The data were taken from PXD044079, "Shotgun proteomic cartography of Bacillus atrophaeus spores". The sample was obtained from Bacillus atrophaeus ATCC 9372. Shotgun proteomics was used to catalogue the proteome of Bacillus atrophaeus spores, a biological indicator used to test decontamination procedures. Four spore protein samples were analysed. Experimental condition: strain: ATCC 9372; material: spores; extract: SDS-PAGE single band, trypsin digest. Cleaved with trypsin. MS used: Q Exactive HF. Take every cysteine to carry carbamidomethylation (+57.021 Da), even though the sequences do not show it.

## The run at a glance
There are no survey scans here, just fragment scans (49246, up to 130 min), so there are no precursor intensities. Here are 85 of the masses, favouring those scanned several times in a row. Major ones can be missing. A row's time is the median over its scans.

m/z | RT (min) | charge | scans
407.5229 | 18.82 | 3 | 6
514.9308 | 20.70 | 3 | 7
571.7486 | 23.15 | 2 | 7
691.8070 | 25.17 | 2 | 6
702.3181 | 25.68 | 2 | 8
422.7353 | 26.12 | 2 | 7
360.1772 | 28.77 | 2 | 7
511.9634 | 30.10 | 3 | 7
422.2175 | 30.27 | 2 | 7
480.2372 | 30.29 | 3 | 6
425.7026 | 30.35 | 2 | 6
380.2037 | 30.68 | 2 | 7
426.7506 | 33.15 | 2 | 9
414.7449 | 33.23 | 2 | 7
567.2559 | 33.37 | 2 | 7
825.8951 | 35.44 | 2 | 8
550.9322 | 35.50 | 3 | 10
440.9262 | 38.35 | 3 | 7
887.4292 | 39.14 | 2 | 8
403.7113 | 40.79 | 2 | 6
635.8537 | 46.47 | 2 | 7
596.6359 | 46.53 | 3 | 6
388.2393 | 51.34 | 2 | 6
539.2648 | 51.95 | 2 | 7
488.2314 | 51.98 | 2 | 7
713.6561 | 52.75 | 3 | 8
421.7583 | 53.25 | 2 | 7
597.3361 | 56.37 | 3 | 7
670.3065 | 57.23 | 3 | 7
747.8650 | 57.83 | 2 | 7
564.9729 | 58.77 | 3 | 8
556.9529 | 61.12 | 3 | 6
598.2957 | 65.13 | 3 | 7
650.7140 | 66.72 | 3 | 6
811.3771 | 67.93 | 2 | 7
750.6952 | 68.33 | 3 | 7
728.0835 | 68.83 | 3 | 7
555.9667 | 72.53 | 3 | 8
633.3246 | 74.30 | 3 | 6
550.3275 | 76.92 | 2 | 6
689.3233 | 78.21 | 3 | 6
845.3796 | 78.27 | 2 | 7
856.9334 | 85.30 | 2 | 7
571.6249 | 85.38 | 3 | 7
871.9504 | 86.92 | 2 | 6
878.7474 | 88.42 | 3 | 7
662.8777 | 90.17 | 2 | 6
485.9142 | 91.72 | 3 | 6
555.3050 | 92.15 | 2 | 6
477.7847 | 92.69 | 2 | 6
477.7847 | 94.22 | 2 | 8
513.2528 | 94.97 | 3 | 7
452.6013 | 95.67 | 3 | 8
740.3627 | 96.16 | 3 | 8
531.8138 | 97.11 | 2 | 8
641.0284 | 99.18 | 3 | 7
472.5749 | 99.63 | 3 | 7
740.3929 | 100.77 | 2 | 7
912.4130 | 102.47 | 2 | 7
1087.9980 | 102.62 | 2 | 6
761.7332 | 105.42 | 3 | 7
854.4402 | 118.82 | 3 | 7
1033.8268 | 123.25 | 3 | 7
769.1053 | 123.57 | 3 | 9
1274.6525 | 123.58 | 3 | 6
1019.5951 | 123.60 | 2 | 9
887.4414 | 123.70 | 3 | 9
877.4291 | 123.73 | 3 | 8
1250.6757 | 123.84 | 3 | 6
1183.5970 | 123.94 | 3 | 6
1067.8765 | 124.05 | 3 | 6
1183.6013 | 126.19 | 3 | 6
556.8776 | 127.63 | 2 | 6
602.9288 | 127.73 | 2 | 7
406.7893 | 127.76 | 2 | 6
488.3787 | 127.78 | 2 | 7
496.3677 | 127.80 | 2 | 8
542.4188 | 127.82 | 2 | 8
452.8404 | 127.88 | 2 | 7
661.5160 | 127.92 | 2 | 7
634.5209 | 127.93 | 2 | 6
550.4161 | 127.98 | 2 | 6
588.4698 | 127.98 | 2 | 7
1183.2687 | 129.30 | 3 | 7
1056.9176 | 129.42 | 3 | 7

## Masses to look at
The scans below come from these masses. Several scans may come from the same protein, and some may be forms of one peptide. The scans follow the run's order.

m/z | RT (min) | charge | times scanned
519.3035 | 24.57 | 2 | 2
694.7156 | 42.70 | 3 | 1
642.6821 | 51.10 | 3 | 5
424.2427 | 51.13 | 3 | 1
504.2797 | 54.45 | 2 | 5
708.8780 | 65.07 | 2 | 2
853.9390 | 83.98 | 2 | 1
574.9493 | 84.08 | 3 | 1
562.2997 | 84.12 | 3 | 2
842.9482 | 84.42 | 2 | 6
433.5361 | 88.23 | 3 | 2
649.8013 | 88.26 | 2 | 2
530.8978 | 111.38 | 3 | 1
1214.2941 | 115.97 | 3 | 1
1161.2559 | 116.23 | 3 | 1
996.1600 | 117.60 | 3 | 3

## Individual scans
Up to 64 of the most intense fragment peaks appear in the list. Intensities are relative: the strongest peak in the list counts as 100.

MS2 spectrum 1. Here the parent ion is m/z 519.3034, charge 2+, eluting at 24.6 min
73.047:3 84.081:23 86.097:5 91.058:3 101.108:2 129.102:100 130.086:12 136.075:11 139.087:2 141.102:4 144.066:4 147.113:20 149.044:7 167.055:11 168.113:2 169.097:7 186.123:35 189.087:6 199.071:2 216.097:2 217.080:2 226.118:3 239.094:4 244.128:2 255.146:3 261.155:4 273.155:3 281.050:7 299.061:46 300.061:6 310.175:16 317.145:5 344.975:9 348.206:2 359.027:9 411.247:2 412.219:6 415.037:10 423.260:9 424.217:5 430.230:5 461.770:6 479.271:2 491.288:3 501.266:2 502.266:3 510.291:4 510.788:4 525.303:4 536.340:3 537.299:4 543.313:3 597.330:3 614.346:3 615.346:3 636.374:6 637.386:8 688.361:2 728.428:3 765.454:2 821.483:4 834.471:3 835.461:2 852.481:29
ID: GKSQTILYK (near certain)
Ion assignments:
73.047 3 ?
84.081 23 immonium K-NH3
86.097 5 immonium L/I
91.058 3 ?
101.108 2 immonium K
129.102 100 y1-H2O
130.086 12 y1-NH3
136.075 11 immonium Y
139.087 2 ?
141.102 4 ?
144.066 4 ?
147.113 20 y1
149.044 7 ?
167.055 11 ?
168.113 2 b2-H2O
169.097 7 b2-NH3
186.123 35 b2
189.087 6 ?
199.071 2 ?
216.097 2 ?
217.080 2 ?
226.118 3 ?
239.094 4 ?
244.128 2 ?
255.146 3 b3-H2O
261.155 4 ?
273.155 3 b3
281.050 7 ?
299.061 46 ?
300.061 6 ?
310.175 16 y2
317.145 5 int. SQT
344.975 9 ?
348.206 2 ?
359.027 9 ?
411.247 2 ?
412.219 6 ?
415.037 10 ?
423.260 9 y3
424.217 5 ?
430.230 5 int. SQTI
461.770 6 ?
479.271 2 ?
491.288 3 int. TILY
501.266 2 ?
502.266 3 b5
510.291 4 precursor-H2O^2+
510.788 4 precursor-NH3^2+
525.303 4 ?
536.340 3 y4
537.299 4 ?
543.313 3 ?
597.330 3 b6-H2O
614.346 3 ?
615.346 3 b6
636.374 6 ?
637.386 8 y5
688.361 2 ?
728.428 3 b7
765.454 2 y6
821.483 4 ?
834.471 3 y7-H2O
835.461 2 y7-NH3
852.481 29 y7

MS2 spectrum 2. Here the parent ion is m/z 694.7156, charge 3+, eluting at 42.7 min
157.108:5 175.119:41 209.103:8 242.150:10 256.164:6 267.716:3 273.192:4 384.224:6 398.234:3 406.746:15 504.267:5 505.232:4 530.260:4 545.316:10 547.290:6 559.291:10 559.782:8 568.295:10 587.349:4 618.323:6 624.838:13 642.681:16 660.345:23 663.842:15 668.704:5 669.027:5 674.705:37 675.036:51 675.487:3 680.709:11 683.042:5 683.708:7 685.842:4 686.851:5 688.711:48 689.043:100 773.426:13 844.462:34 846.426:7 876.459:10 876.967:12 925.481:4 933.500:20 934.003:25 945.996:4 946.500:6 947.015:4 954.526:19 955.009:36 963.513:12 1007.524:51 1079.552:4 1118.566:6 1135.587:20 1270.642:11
ID: RVGGANYQVPVEVRPERR (very likely)
Ion assignments:
157.108 5 y1-H2O
175.119 41 y1
209.103 8 ?
242.150 10 ?
256.164 6 ?
267.716 3 ?
273.192 4 ?
384.224 6 ?
398.234 3 y6-NH3^2+
406.746 15 y6^2+
504.267 5 ?
505.232 4 ?
530.260 4 ?
545.316 10 ?
547.290 6 ?
559.291 10 ?
559.782 8 ?
568.295 10 ?
587.349 4 ?
618.323 6 ?
624.838 13 ?
642.681 16 y17^3+
660.345 23 ?
663.842 15 ?
668.704 5 ?
669.027 5 ?
674.705 37 ?
675.036 51 ?
675.487 3 ?
680.709 11 ?
683.042 5 ?
683.708 7 ?
685.842 4 ?
686.851 5 ?
688.711 48 precursor-H2O^3+
689.043 100 precursor-NH3^3+
773.426 13 ?
844.462 34 ?
846.426 7 b8
876.459 10 b16^2+
876.967 12 y15-NH3^2+
925.481 4 ?
933.500 20 ?
934.003 25 ?
945.996 4 b17-NH3^2+
946.500 6 b17-NH3^2+ isotope
947.015 4 ?
954.526 19 b17^2+
955.009 36 y17-NH3^2+
963.513 12 y17^2+
1007.524 51 ?
1079.552 4 ?
1118.566 6 ?
1135.587 20 ?
1270.642 11 b12

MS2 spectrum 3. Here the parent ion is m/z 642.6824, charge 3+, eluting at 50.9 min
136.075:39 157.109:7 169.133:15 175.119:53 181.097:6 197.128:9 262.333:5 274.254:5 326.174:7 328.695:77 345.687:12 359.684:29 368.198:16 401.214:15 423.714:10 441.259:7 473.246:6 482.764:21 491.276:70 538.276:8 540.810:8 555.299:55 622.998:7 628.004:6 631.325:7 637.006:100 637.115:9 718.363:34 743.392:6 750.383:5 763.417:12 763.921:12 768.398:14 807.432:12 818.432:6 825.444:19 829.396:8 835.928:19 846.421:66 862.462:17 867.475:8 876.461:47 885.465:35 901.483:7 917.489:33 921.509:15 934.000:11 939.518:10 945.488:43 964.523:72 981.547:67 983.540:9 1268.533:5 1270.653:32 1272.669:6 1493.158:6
Compared with scan 2, this peptide measures about 156.10 Da lighter. Shared peaks include scan 2's b8, b12, b16^2+ and y1. Moved by the same mass, divided by the ion's charge: that scan's y6^2+ to 328.695 (y5^2+ here), y17^2+ to 885.465 (y16^2+ here).
ID: RVGGANYQVPVEVRPER (near certain)
Ion assignments:
136.075 39 immonium Y
157.109 7 y1-H2O
169.133 15 int. VP-CO
175.119 53 y1
181.097 6 ?
197.128 9 int. VP
262.333 5 ?
274.254 5 ?
326.174 7 ?
328.695 77 y5^2+
345.687 12 ?
359.684 29 b7^2+
368.198 16 ?
401.214 15 y3
423.714 10 b8^2+
441.259 7 b5
473.246 6 b9^2+
482.764 21 y8-NH3^2+
491.276 70 y8^2+
538.276 8 b6-NH3
540.810 8 y9^2+
555.299 55 b6
622.998 7 ?
628.004 6 ?
631.325 7 ?
637.006 100 precursor-NH3^3+
637.115 9 ?
718.363 34 b7
743.392 6 y12^2+
750.383 5 ?
763.417 12 b14^2+
763.921 12 b14^2+ isotope
768.398 14 y6-NH3
807.432 12 ?
818.432 6 ?
825.444 19 ?
829.396 8 b8-NH3
835.928 19 y15^2+
846.421 66 b8
862.462 17 ?
867.475 8 y7-NH3
876.461 47 b16^2+
885.465 35 y16^2+
901.483 7 ?
917.489 33 a9
921.509 15 ?
934.000 11 ?
939.518 10 ?
945.488 43 b9
964.523 72 y8-NH3
981.547 67 y8
983.540 9 ?
1268.533 5 ?
1270.653 32 b12
1272.669 6 ?
1493.158 6 ?

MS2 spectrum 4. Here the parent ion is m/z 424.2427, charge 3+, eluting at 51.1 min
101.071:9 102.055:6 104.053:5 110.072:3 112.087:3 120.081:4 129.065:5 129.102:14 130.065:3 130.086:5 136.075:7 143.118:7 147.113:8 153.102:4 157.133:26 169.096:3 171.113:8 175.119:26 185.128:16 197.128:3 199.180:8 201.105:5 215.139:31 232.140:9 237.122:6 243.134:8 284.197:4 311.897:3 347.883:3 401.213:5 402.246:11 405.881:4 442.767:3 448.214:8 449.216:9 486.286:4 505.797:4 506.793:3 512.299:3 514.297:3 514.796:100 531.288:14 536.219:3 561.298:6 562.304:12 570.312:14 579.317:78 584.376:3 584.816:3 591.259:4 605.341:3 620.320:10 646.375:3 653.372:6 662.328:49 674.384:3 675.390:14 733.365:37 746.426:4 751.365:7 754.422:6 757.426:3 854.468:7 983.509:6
ID: LEGSLTRLPER (near certain)
Ion assignments:
101.071 9 ?
102.055 6 immonium E
104.053 5 ?
110.072 3 ?
112.087 3 immonium R-NH3
120.081 4 ?
129.065 5 ?
129.102 14 ?
130.065 3 ?
130.086 5 ?
136.075 7 ?
143.118 7 ?
147.113 8 ?
153.102 4 ?
157.133 26 ?
169.096 3 ?
171.113 8 ?
175.119 26 y1
185.128 16 ?
197.128 3 ?
199.180 8 ?
201.105 5 ?
215.139 31 a2
232.140 9 ?
237.122 6 ?
243.134 8 b2
284.197 4 ?
311.897 3 ?
347.883 3 ?
401.213 5 y3
402.246 11 ?
405.881 4 ?
442.767 3 y7^2+
448.214 8 ?
449.216 9 ?
486.286 4 y8^2+
505.797 4 y9-H2O^2+
506.793 3 ?
512.299 3 ?
514.297 3 y4
514.796 100 y9^2+
531.288 14 ?
536.219 3 ?
561.298 6 ?
562.304 12 ?
570.312 14 y10-H2O^2+
579.317 78 y10^2+
584.376 3 ?
584.816 3 ?
591.259 4 ?
605.341 3 ?
620.320 10 ?
646.375 3 ?
653.372 6 y5-NH3
662.328 49 ?
674.384 3 ?
675.390 14 ?
733.365 37 ?
746.426 4 ?
751.365 7 ?
754.422 6 y6-NH3
757.426 3 b7
854.468 7 ?
983.509 6 ?
Likely interfering peptide: IAMELNR (2+, m/z 423.73): 185.128 (b2), 402.246 (y3), 531.288 (y4), 662.328 (y5), 733.365 (y6)

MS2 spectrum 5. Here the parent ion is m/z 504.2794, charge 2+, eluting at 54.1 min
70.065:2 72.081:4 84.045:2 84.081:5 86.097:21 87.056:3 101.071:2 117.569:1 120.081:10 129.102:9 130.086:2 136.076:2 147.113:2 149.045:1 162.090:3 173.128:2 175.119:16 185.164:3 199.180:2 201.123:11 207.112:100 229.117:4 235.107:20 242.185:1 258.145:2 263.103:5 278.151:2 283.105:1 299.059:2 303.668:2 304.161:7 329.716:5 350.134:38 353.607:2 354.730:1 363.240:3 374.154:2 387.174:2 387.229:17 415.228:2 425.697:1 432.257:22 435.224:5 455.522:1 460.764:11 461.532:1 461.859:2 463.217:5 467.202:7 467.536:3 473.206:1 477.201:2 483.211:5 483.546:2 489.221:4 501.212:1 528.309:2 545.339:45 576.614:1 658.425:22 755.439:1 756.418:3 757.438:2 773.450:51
ID: SFDIIKER (near certain)
Ion assignments:
70.065 2 ?
72.081 4 ?
84.045 2 immonium E-H2O
84.081 5 immonium K-NH3
86.097 21 immonium L/I
87.056 3 ?
101.071 2 ?
117.569 1 ?
120.081 10 immonium F
129.102 9 ?
130.086 2 ?
136.076 2 ?
147.113 2 ?
149.045 1 ?
162.090 3 ?
173.128 2 ?
175.119 16 y1
185.164 3 ?
199.180 2 ?
201.123 11 int. DI-CO
207.112 100 a2
229.117 4 int. DI
235.107 20 b2
242.185 1 int. IK
258.145 2 int. KE
263.103 5 int. FD
278.151 2 ?
283.105 1 ?
299.059 2 ?
303.668 2 ?
304.161 7 y2
329.716 5 y5^2+
350.134 38 b3
353.607 2 ?
354.730 1 ?
363.240 3 ?
374.154 2 ?
387.174 2 ?
387.229 17 y6^2+
415.228 2 y3-NH3
425.697 1 ?
432.257 22 y3
435.224 5 a4
455.522 1 ?
460.764 11 y7^2+
461.532 1 ?
461.859 2 ?
463.217 5 b4
467.202 7 ?
467.536 3 ?
473.206 1 ?
477.201 2 ?
483.211 5 ?
483.546 2 ?
489.221 4 ?
501.212 1 ?
528.309 2 y4-NH3
545.339 45 y4
576.614 1 ?
658.425 22 y5
755.439 1 y6-H2O
756.418 3 y6-NH3
757.438 2 ?
773.450 51 y6

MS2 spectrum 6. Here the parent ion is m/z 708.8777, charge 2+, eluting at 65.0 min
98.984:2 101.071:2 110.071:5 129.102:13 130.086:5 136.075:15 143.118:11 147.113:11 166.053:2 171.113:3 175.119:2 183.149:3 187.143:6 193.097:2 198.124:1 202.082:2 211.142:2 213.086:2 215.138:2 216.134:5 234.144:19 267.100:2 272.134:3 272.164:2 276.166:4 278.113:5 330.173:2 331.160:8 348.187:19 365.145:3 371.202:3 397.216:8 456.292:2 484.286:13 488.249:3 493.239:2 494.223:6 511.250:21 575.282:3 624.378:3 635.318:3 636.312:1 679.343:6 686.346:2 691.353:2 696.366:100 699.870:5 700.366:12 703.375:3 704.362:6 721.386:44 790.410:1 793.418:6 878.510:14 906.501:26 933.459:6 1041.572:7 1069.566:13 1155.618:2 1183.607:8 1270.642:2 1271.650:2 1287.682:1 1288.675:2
ID: RDVLPDPIYNSK (near certain)
Ion assignments:
98.984 2 ?
101.071 2 ?
110.071 5 ?
129.102 13 y1-H2O
130.086 5 y1-NH3
136.075 15 immonium Y
143.118 11 ?
147.113 11 y1
166.053 2 ?
171.113 3 ?
175.119 2 ?
183.149 3 int. LP-CO
187.143 6 ?
193.097 2 ?
198.124 1 ?
202.082 2 int. NS
211.142 2 int. LP
213.086 2 int. PD
215.138 2 ?
216.134 5 y2-H2O
234.144 19 y2
267.100 2 ?
272.134 3 b2
272.164 2 ?
276.166 4 ?
278.113 5 int. YN
330.173 2 y3-H2O
331.160 8 y3-NH3
348.187 19 y3
365.145 3 int. YNS
371.202 3 b3
397.216 8 b7^2+
456.292 2 a4
484.286 13 b4
488.249 3 int. PIYN
493.239 2 y4-H2O
494.223 6 y4-NH3
511.250 21 y4
575.282 3 int. PIYNS
624.378 3 ?
635.318 3 ?
636.312 1 ?
679.343 6 b6-NH3
686.346 2 ?
691.353 2 ?
696.366 100 b6
699.870 5 precursor-H2O^2+
700.366 12 precursor-NH3^2+
703.375 3 y6-H2O
704.362 6 y6-NH3
721.386 44 y6
790.410 1 ?
793.418 6 b7
878.510 14 a8
906.501 26 b8
933.459 6 y8
1041.572 7 a9
1069.566 13 b9
1155.618 2 a10
1183.607 8 b10
1270.642 2 b11
1271.650 2 b11 isotope
1287.682 1 ?
1288.675 2 ?

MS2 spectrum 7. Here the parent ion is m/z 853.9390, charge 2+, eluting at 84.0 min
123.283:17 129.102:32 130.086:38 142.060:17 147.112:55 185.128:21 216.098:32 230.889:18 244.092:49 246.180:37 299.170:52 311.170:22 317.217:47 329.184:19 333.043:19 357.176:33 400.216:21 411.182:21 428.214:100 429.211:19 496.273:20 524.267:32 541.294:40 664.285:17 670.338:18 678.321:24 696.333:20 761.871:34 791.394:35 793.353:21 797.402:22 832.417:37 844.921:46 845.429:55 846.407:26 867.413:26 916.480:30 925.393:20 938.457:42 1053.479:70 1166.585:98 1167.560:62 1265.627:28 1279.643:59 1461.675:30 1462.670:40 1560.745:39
ID: LANEILDAANNTGAAVK with a sodium ion in place of a proton (+21.982 Da) (unlocalised) (very likely)
Ion assignments:
123.283 17 ?
129.102 32 y1-H2O
130.086 38 y1-NH3
142.060 17 ?
147.112 55 y1
185.128 21 b2
216.098 32 int. NT
230.889 18 ?
244.092 49 int. NE
246.180 37 y2
299.170 52 b3
311.170 22 ?
317.217 47 y3
329.184 19 ?
333.043 19 ?
357.176 33 int. NEI
400.216 21 a4
411.182 21 b4-NH3
428.214 100 b4
429.211 19 ?
496.273 20 ?
524.267 32 b5-NH3
541.294 40 b5
664.285 17 ?
670.338 18 ?
678.321 24 ?
696.333 20 y14-NH3^2+
761.871 34 y15^2+
791.394 35 b7
793.353 21 ?
797.402 22 y16^2+
832.417 37 ?
844.921 46 precursor-H2O^2+
845.429 55 precursor-NH3^2+
846.407 26 ?
867.413 26 ?
916.480 30 y10
925.393 20 ?
938.457 42 ?
1053.479 70 y11
1166.585 98 y12
1167.560 62 ?
1265.627 28 ?
1279.643 59 y13
1461.675 30 b15
1462.670 40 b15 isotope
1560.745 39 b16

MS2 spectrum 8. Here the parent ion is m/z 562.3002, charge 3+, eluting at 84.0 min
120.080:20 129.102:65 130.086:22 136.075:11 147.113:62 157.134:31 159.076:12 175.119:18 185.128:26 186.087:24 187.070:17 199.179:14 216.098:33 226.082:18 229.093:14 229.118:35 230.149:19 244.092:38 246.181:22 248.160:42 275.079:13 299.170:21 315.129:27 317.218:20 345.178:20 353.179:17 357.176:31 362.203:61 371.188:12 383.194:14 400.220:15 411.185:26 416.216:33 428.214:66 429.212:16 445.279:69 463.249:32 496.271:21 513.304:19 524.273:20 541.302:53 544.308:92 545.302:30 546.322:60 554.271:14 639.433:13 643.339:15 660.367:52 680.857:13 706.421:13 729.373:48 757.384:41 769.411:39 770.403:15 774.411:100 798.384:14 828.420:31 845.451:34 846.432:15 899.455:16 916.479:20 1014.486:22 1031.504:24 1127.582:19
Compared with scan 7, the neutral mass is about 21.98 Da lighter. Shared peaks include that scan's b2, b3, b4, b5, y1, y2, y3 and y10. Shifted by that mass: scan 7's b7 to 769.411, y11 to 1031.504.
ID: LANEILDAANNTGAAVK (near certain)
Ion assignments:
120.080 20 ?
129.102 65 y1-H2O
130.086 22 y1-NH3
136.075 11 ?
147.113 62 y1
157.134 31 a2
159.076 12 int. TG
175.119 18 ?
185.128 26 b2
186.087 24 int. AN
187.070 17 int. DA
199.179 14 ?
216.098 33 int. NT
226.082 18 int. NE-H2O
229.093 14 int. NN
229.118 35 int. LD
230.149 19 ?
244.092 38 int. NE
246.181 22 y2
248.160 42 ?
275.079 13 ?
299.170 21 b3
315.129 27 int. ANE
317.218 20 y3
345.178 20 ?
353.179 17 ?
357.176 31 int. NEI
362.203 61 ?
371.188 12 ?
383.194 14 ?
400.220 15 a4
411.185 26 b4-NH3
416.216 33 ?
428.214 66 b4
429.212 16 ?
445.279 69 y5
463.249 32 ?
496.271 21 ?
513.304 19 a5
524.273 20 b5-NH3
541.302 53 b5
544.308 92 ?
545.302 30 ?
546.322 60 y6
554.271 14 ?
639.433 13 ?
643.339 15 y7-NH3
660.367 52 y7
680.857 13 ?
706.421 13 ?
729.373 48 ?
757.384 41 y8-NH3
769.411 39 b7
770.403 15 ?
774.411 100 y8
798.384 14 ?
828.420 31 y9-NH3
845.451 34 y9
846.432 15 ?
899.455 16 y10-NH3
916.479 20 y10
1014.486 22 y11-NH3
1031.504 24 y11
1127.582 19 y12-NH3

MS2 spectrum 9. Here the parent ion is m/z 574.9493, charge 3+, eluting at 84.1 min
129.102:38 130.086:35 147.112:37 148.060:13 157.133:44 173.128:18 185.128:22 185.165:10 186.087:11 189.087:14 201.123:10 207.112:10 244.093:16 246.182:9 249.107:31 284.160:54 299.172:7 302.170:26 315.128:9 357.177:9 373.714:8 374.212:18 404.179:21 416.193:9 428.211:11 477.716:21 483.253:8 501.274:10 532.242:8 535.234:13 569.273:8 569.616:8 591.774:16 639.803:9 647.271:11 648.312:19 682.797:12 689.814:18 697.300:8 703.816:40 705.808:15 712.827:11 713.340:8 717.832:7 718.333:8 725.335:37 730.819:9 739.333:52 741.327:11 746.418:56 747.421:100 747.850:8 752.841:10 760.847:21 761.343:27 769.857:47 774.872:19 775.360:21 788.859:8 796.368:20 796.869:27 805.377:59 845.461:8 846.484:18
Compared with scan 8, the neutral mass is about 37.95 Da heavier. Recurring here: scan 8's b2, b3, b4, y1, y2 and y9.
ID: LANEILDAANNTGAAVK with a calcium ion in place of two protons (+37.947 Da) (unlocalised) (very likely)
Ion assignments:
129.102 38 y1-H2O
130.086 35 y1-NH3
147.112 37 y1
148.060 13 ?
157.133 44 a2
173.128 18 ?
185.128 22 b2
185.165 10 ?
186.087 11 ?
189.087 14 ?
201.123 10 ?
207.112 10 ?
244.093 16 ?
246.182 9 y2
249.107 31 ?
284.160 54 ?
299.172 7 b3
302.170 26 ?
315.128 9 int. ANE
357.177 9 int. NEI
373.714 8 ?
374.212 18 ?
404.179 21 ?
416.193 9 ?
428.211 11 b4
477.716 21 ?
483.253 8 ?
501.274 10 ?
532.242 8 ?
535.234 13 y11^2+
569.273 8 precursor-NH3^3+
569.616 8 ?
591.774 16 y12^2+
639.803 9 y13-NH3^2+
647.271 11 ?
648.312 19 y13^2+
682.797 12 ?
689.814 18 ?
697.300 8 ?
703.816 40 ?
705.808 15 ?
712.827 11 y14^2+
713.340 8 ?
717.832 7 ?
718.333 8 ?
725.335 37 ?
730.819 9 ?
739.333 52 ?
741.327 11 ?
746.418 56 ?
747.421 100 ?
747.850 8 ?
752.841 10 ?
760.847 21 y15-H2O^2+
761.343 27 y15-NH3^2+
769.857 47 y15^2+
774.872 19 ?
775.360 21 ?
788.859 8 ?
796.368 20 y16-H2O^2+
796.869 27 y16-NH3^2+
805.377 59 y16^2+
845.461 8 y9
846.484 18 ?

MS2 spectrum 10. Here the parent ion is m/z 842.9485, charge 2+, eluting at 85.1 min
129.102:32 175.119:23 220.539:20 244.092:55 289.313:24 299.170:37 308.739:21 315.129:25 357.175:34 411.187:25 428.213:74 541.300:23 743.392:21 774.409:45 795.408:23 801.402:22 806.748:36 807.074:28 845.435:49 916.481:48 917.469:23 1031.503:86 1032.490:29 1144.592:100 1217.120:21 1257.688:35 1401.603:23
The same neutral mass as scan 8, in a different charge state. Recurring here: that scan's b3, b4, b5, y8, y9, y10 and y11.
ID: LANEILDAANNTGAAVK (very likely)
Ion assignments:
129.102 32 y1-H2O
175.119 23 ?
220.539 20 ?
244.092 55 int. NE
289.313 24 ?
299.170 37 b3
308.739 21 ?
315.129 25 int. ANE
357.175 34 int. NEI
411.187 25 b4-NH3
428.213 74 b4
541.300 23 b5
743.392 21 ?
774.409 45 y8
795.408 23 ?
801.402 22 ?
806.748 36 ?
807.074 28 ?
845.435 49 y9
916.481 48 y10
917.469 23 ?
1031.503 86 y11
1032.490 29 ?
1144.592 100 y12
1217.120 21 ?
1257.688 35 y13
1401.603 23 ?

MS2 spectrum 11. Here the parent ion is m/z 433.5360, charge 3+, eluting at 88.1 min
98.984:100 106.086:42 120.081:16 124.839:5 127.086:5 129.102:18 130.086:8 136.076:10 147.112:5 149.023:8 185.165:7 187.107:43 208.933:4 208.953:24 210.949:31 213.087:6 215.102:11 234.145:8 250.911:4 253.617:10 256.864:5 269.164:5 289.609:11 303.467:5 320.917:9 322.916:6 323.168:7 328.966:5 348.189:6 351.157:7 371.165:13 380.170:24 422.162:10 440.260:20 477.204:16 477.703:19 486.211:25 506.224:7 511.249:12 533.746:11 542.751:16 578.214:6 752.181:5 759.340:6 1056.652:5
Relative to scan 6, the neutral mass is about 118.15 Da lighter. Shared peaks include scan 6's y1, y2, y3 and y4. Moved by the same mass: that scan's b6 to 578.214 (b5 here).
ID: DVLPDPIYNSK with a calcium ion in place of two protons (+37.947 Da); the site is not settled (very likely)
Ion assignments:
98.984 100 ?
106.086 42 ?
120.081 16 ?
124.839 5 ?
127.086 5 ?
129.102 18 y1-H2O
130.086 8 y1-NH3
136.076 10 immonium Y
147.112 5 y1
149.023 8 ?
185.165 7 ?
187.107 43 a2
208.933 4 ?
208.953 24 ?
210.949 31 ?
213.087 6 ?
215.102 11 b2
234.145 8 y2
250.911 4 ?
253.617 10 ?
256.864 5 ?
269.164 5 ?
289.609 11 ?
303.467 5 ?
320.917 9 ?
322.916 6 ?
323.168 7 ?
328.966 5 ?
348.189 6 y3
351.157 7 ?
371.165 13 ?
380.170 24 ?
422.162 10 ?
440.260 20 ?
477.204 16 y8-H2O^2+
477.703 19 y8-NH3^2+
486.211 25 y8^2+
506.224 7 ?
511.249 12 y4
533.746 11 y9-H2O^2+
542.751 16 y9^2+
578.214 6 b5
752.181 5 ?
759.340 6 ?
1056.652 5 ?

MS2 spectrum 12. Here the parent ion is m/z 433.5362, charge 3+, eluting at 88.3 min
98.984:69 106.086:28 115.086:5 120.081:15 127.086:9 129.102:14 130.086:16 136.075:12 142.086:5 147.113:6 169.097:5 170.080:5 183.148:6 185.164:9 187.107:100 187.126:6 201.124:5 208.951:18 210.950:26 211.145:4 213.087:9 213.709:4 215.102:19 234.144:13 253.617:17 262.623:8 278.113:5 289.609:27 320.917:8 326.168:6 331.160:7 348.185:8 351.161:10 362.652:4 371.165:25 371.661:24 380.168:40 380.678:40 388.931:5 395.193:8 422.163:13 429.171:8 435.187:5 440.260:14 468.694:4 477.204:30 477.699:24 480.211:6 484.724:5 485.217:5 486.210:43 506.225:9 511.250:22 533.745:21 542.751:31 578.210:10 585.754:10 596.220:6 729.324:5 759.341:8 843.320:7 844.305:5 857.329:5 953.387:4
The same precursor as scan 11 and at about the same time. Recurring here: that scan's b2, b5, y1, y2, y3, y4, y8^2+ and y9^2+.
ID: DVLPDPIYNSK and a calcium ion in place of two protons (+37.947 Da), position not fixed by the fragments (very likely)
Ion assignments:
98.984 69 ?
106.086 28 ?
115.086 5 ?
120.081 15 ?
127.086 9 ?
129.102 14 y1-H2O
130.086 16 y1-NH3
136.075 12 immonium Y
142.086 5 ?
147.113 6 y1
169.097 5 ?
170.080 5 ?
183.148 6 ?
185.164 9 ?
187.107 100 a2
187.126 6 ?
201.124 5 ?
208.951 18 ?
210.950 26 ?
211.145 4 ?
213.087 9 ?
213.709 4 ?
215.102 19 b2
234.144 13 y2
253.617 17 ?
262.623 8 ?
278.113 5 ?
289.609 27 ?
320.917 8 ?
326.168 6 ?
331.160 7 y3-NH3
348.185 8 y3
351.161 10 ?
362.652 4 ?
371.165 25 ?
371.661 24 ?
380.168 40 ?
380.678 40 ?
388.931 5 ?
395.193 8 y10^3+
422.163 13 ?
429.171 8 y7-NH3^2+
435.187 5 ?
440.260 14 ?
468.694 4 ?
477.204 30 y8-H2O^2+
477.699 24 y8-NH3^2+
480.211 6 ?
484.724 5 ?
485.217 5 ?
486.210 43 y8^2+
506.225 9 ?
511.250 22 y4
533.745 21 y9-H2O^2+
542.751 31 y9^2+
578.210 10 b5
585.754 10 ?
596.220 6 ?
729.324 5 ?
759.341 8 ?
843.320 7 ?
844.305 5 ?
857.329 5 y7-NH3
953.387 4 ?

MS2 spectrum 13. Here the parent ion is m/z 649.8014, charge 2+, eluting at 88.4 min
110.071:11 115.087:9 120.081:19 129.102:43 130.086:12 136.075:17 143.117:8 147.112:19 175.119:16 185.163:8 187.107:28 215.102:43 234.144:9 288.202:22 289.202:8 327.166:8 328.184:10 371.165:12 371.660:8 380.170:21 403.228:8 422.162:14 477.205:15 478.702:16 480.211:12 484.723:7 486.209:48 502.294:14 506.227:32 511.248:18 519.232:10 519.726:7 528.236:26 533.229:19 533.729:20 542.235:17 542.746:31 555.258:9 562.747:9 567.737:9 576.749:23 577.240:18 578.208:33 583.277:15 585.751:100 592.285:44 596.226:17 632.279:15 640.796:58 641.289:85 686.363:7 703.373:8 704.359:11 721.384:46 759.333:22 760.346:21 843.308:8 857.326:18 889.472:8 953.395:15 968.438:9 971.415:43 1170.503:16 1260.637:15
Same neutral mass as scan 12, in a different charge state and at about the same time. Shared peaks include that scan's b2, b5, y1, y2, y4, y8^2+ and y9^2+.
ID: DVLPDPIYNSK and a calcium ion in place of two protons (+37.947 Da), position not fixed by the fragments (very likely)
Ion assignments:
110.071 11 ?
115.087 9 ?
120.081 19 ?
129.102 43 y1-H2O
130.086 12 y1-NH3
136.075 17 immonium Y
143.117 8 ?
147.112 19 y1
175.119 16 ?
185.163 8 ?
187.107 28 a2
215.102 43 b2
234.144 9 y2
288.202 22 ?
289.202 8 ?
327.166 8 ?
328.184 10 b3
371.165 12 ?
371.660 8 ?
380.170 21 ?
403.228 8 ?
422.162 14 ?
477.205 15 y8-H2O^2+
478.702 16 ?
480.211 12 ?
484.723 7 ?
486.209 48 y8^2+
502.294 14 ?
506.227 32 ?
511.248 18 y4
519.232 10 ?
519.726 7 ?
528.236 26 ?
533.229 19 ?
533.729 20 ?
542.235 17 ?
542.746 31 y9^2+
555.258 9 ?
562.747 9 ?
567.737 9 ?
576.749 23 ?
577.240 18 ?
578.208 33 b5
583.277 15 y10-H2O^2+
585.751 100 ?
592.285 44 y10^2+
596.226 17 ?
632.279 15 ?
640.796 58 precursor-H2O^2+
641.289 85 precursor-NH3^2+
686.363 7 ?
703.373 8 y6-H2O
704.359 11 y6-NH3
721.384 46 y6
759.333 22 ?
760.346 21 ?
843.308 8 ?
857.326 18 y7-NH3
889.472 8 ?
953.395 15 y8-H2O
968.438 9 ?
971.415 43 y8
1170.503 16 ?
1260.637 15 ?

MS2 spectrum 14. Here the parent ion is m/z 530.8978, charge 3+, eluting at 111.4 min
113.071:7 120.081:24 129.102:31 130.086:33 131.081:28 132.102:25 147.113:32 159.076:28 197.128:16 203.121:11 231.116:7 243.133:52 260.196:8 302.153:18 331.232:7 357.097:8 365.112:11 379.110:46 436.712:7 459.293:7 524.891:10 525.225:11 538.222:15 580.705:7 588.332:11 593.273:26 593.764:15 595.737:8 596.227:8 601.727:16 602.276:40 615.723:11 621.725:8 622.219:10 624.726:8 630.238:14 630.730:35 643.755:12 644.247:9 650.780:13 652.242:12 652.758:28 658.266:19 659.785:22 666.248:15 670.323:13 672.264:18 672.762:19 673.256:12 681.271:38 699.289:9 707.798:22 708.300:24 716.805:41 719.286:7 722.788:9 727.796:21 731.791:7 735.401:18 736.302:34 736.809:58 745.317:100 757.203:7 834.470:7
ID: TGNDAMEVFEQALK plus a calcium ion in place of two protons (+37.947 Da), site not determined (very likely)
Ion assignments:
113.071 7 ?
120.081 24 immonium F
129.102 31 y1-H2O
130.086 33 y1-NH3
131.081 28 a2
132.102 25 ?
147.113 32 y1
159.076 28 b2
197.128 16 ?
203.121 11 ?
231.116 7 ?
243.133 52 ?
260.196 8 y2
302.153 18 ?
331.232 7 y3
357.097 8 ?
365.112 11 ?
379.110 46 ?
436.712 7 ?
459.293 7 y4
524.891 10 precursor-H2O^3+
525.225 11 precursor-NH3^3+
538.222 15 ?
580.705 7 ?
588.332 11 y5
593.273 26 y10-H2O^2+
593.764 15 y10-NH3^2+
595.737 8 ?
596.227 8 ?
601.727 16 ?
602.276 40 y10^2+
615.723 11 ?
621.725 8 ?
622.219 10 ?
624.726 8 ?
630.238 14 ?
630.730 35 ?
643.755 12 ?
644.247 9 ?
650.780 13 y11-H2O^2+
652.242 12 ?
652.758 28 ?
658.266 19 ?
659.785 22 y11^2+
666.248 15 ?
670.323 13 ?
672.264 18 ?
672.762 19 ?
673.256 12 ?
681.271 38 ?
699.289 9 ?
707.798 22 y12-H2O^2+
708.300 24 y12-NH3^2+
716.805 41 y12^2+
719.286 7 ?
722.788 9 ?
727.796 21 ?
731.791 7 ?
735.401 18 y6
736.302 34 y13-H2O^2+
736.809 58 y13-NH3^2+
745.317 100 y13^2+
757.203 7 b7
834.470 7 y7

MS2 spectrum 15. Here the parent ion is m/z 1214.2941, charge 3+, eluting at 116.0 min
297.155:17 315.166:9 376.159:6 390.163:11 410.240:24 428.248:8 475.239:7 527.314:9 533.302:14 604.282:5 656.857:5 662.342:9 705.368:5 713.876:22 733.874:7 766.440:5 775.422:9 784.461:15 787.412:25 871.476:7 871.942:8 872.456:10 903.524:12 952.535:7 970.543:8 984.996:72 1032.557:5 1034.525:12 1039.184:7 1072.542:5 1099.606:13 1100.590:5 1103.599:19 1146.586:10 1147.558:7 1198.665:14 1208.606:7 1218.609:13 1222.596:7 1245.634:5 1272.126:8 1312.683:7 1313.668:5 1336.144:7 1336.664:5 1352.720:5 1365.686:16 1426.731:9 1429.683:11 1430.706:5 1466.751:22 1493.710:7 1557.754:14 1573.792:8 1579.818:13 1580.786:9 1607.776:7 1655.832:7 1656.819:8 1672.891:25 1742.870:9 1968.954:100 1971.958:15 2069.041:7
ID: NLSIVKESVEVNNFVPEYLTFDAEKLEGSLTR (near certain)
Ion assignments:
297.155 17 b3-H2O
315.166 9 b3
376.159 6 int. NNF
390.163 11 int. PEY
410.240 24 b4-H2O
428.248 8 b4
475.239 7 ?
527.314 9 b5
533.302 14 y5
604.282 5 ?
656.857 5 b12^2+
662.342 9 y6
705.368 5 b13-NH3^2+
713.876 22 b13^2+
733.874 7 y13^2+
766.440 5 b7-H2O
775.422 9 y7
784.461 15 b7
787.412 25 b14^2+
871.476 7 b8
871.942 8 y15^2+
872.456 10 ?
903.524 12 y8
952.535 7 b9-H2O
970.543 8 b9
984.996 72 y17^2+
1032.557 5 y9
1034.525 12 y18^2+
1039.184 7 ?
1072.542 5 ?
1099.606 13 b10
1100.590 5 ?
1103.599 19 y10
1146.586 10 ?
1147.558 7 ?
1198.665 14 b11
1208.606 7 precursor-NH3^3+
1218.609 13 y11
1222.596 7 ?
1245.634 5 ?
1272.126 8 ?
1312.683 7 b12
1313.668 5 ?
1336.144 7 y23^2+
1336.664 5 ?
1352.720 5 ?
1365.686 16 y12
1426.731 9 b13
1429.683 11 ?
1430.706 5 ?
1466.751 22 y13
1493.710 7 y26^2+
1557.754 14 y27^2+
1573.792 8 b14
1579.818 13 y14
1580.786 9 ?
1607.776 7 ?
1655.832 7 b15-NH3
1656.819 8 ?
1672.891 25 b15
1742.870 9 y15
1968.954 100 y17
1971.958 15 ?
2069.041 7 ?

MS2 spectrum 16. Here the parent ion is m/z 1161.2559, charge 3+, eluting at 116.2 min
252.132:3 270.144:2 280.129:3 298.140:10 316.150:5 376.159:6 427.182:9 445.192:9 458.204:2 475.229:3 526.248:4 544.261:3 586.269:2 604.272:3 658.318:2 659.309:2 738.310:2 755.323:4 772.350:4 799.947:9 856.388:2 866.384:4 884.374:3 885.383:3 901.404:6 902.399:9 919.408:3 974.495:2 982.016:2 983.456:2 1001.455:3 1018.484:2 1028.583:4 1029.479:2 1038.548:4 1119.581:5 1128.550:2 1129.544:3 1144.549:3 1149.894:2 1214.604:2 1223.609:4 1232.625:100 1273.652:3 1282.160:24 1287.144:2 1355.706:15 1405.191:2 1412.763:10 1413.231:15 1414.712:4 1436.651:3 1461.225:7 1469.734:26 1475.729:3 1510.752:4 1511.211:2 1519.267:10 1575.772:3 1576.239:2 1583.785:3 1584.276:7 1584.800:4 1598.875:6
ID: ESVEVNNFVPEYLTFDAEKLEGSLTRLPER (very likely)
Ion assignments:
252.132 3 ?
270.144 2 ?
280.129 3 ?
298.140 10 b3-H2O
316.150 5 b3
376.159 6 int. NNF
427.182 9 b4-H2O
445.192 9 b4
458.204 2 ?
475.229 3 int. VNNF
526.248 4 b5-H2O
544.261 3 b5
586.269 2 ?
604.272 3 ?
658.318 2 ?
659.309 2 ?
738.310 2 ?
755.323 4 b7-NH3
772.350 4 b7
799.947 9 y14^2+
856.388 2 ?
866.384 4 ?
884.374 3 ?
885.383 3 ?
901.404 6 b8-H2O
902.399 9 b8-NH3
919.408 3 b8
974.495 2 ?
982.016 2 ?
983.456 2 ?
1001.455 3 b9-NH3
1018.484 2 b9
1028.583 4 y9
1029.479 2 ?
1038.548 4 ?
1119.581 5 y19^2+
1128.550 2 ?
1129.544 3 ?
1144.549 3 ?
1149.894 2 ?
1214.604 2 ?
1223.609 4 ?
1232.625 100 y21^2+
1273.652 3 y22-NH3^2+
1282.160 24 y22^2+
1287.144 2 ?
1355.706 15 y23^2+
1405.191 2 ?
1412.763 10 ?
1413.231 15 ?
1414.712 4 ?
1436.651 3 ?
1461.225 7 y25-NH3^2+
1469.734 26 y25^2+
1475.729 3 b26-H2O^2+
1510.752 4 y26-NH3^2+
1511.211 2 ?
1519.267 10 y26^2+
1575.772 3 ?
1576.239 2 ?
1583.785 3 y27^2+
1584.276 7 y27^2+ isotope
1584.800 4 ?
1598.875 6 y14

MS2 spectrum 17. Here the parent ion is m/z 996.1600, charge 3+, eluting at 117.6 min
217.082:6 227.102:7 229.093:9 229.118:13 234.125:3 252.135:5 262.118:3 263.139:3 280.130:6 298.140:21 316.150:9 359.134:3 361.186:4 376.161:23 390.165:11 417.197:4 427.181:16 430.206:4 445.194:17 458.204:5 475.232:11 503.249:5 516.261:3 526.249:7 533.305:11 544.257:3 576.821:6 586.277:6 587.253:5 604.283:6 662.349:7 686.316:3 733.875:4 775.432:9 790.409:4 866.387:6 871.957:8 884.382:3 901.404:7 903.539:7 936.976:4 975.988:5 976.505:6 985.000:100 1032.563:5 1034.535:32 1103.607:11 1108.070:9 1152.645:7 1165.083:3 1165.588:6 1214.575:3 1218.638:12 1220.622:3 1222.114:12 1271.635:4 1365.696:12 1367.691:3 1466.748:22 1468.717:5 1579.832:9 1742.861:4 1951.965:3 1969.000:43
Against scan 16, the neutral mass is about 495.29 Da lighter. Shared peaks include that scan's b3, b4 and b5. Moved by the same mass, divided by the ion's charge: scan 16's y9 to 533.305 (y5 here), y14 to 1103.607 (y10 here), y19^2+ to 871.957 (y15^2+ here), y21^2+ to 985.000 (y17^2+ here), y22^2+ to 1034.535 (y18^2+ here).
ID: ESVEVNNFVPEYLTFDAEKLEGSLTR (near certain)
Ion assignments:
217.082 6 b2
227.102 7 int. PE
229.093 9 int. NN
229.118 13 int. VE
234.125 3 int. NF-CO
252.135 5 ?
262.118 3 int. NF
263.139 3 ?
280.130 6 ?
298.140 21 b3-H2O
316.150 9 b3
359.134 3 ?
361.186 4 int. NFV
376.161 23 int. NNF
390.165 11 int. PEY
417.197 4 a4
427.181 16 b4-H2O
430.206 4 ?
445.194 17 b4
458.204 5 ?
475.232 11 int. VNNF
503.249 5 int. PEYL
516.261 3 ?
526.249 7 b5-H2O
533.305 11 y5
544.257 3 b5
576.821 6 ?
586.277 6 ?
587.253 5 ?
604.283 6 ?
662.349 7 y6
686.316 3 ?
733.875 4 y13^2+
775.432 9 y7
790.409 4 y14^2+
866.387 6 ?
871.957 8 y15^2+
884.382 3 ?
901.404 7 b8-H2O
903.539 7 y8
936.976 4 ?
975.988 5 y17-H2O^2+
976.505 6 ?
985.000 100 y17^2+
1032.563 5 y9
1034.535 32 y18^2+
1103.607 11 y10
1108.070 9 y19^2+
1152.645 7 ?
1165.083 3 y20^2+
1165.588 6 y20^2+ isotope
1214.575 3 ?
1218.638 12 y11
1220.622 3 ?
1222.114 12 y21^2+
1271.635 4 y22^2+
1365.696 12 y12
1367.691 3 ?
1466.748 22 y13
1468.717 5 ?
1579.832 9 y14
1742.861 4 ?
1951.965 3 y17-NH3
1969.000 43 y17

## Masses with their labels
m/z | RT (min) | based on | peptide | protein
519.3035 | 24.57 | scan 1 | GKSQTILYK | rpsG
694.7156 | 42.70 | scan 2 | RVGGANYQVPVEVRPERR | rpsG
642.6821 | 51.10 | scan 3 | RVGGANYQVPVEVRPER | rpsG
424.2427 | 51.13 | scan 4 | LEGSLTRLPER | rpsD
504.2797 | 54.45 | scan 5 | SFDIIKER | rpsG
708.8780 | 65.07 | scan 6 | RDVLPDPIYNSK | rpsG
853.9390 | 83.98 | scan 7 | LANEILDAANNTGAAVK plus a sodium ion in place of a proton (+21.982 Da), site not determined | rpsG
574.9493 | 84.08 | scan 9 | LANEILDAANNTGAAVK + a calcium ion in place of two protons (+37.947 Da) (site open) | rpsG
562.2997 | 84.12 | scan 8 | LANEILDAANNTGAAVK | rpsG
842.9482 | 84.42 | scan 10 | LANEILDAANNTGAAVK | rpsG
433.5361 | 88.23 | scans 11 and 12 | DVLPDPIYNSK with a calcium ion in place of two protons (+37.947 Da); the site is not settled | rpsG
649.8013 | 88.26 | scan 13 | DVLPDPIYNSK with a calcium ion in place of two protons (+37.947 Da) (unlocalised) | rpsG
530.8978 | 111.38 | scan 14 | TGNDAMEVFEQALK and a calcium ion in place of two protons (+37.947 Da), position not fixed by the fragments | rpsG
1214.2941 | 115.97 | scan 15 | NLSIVKESVEVNNFVPEYLTFDAEKLEGSLTR | rpsD
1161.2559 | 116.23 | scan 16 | ESVEVNNFVPEYLTFDAEKLEGSLTRLPER | rpsD
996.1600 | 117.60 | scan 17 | ESVEVNNFVPEYLTFDAEKLEGSLTR | rpsD

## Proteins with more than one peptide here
- Scans 1, 2, 3, 5, 6, 7, 8, 9, 10, 11, 12, 13 and 14: 8 peptides of Small ribosomal subunit protein uS7 (rpsG, A0ABN3ZGN3). These scans cover residues 10-21, 37-67, 79-96 and 120-136 of its 156 residues.
- Scans 4, 15, 16 and 17: 4 peptides of Small ribosomal subunit protein uS4 (rpsD, A0ABM5LZZ5). These scans cover residues 147-182 of its 200 residues.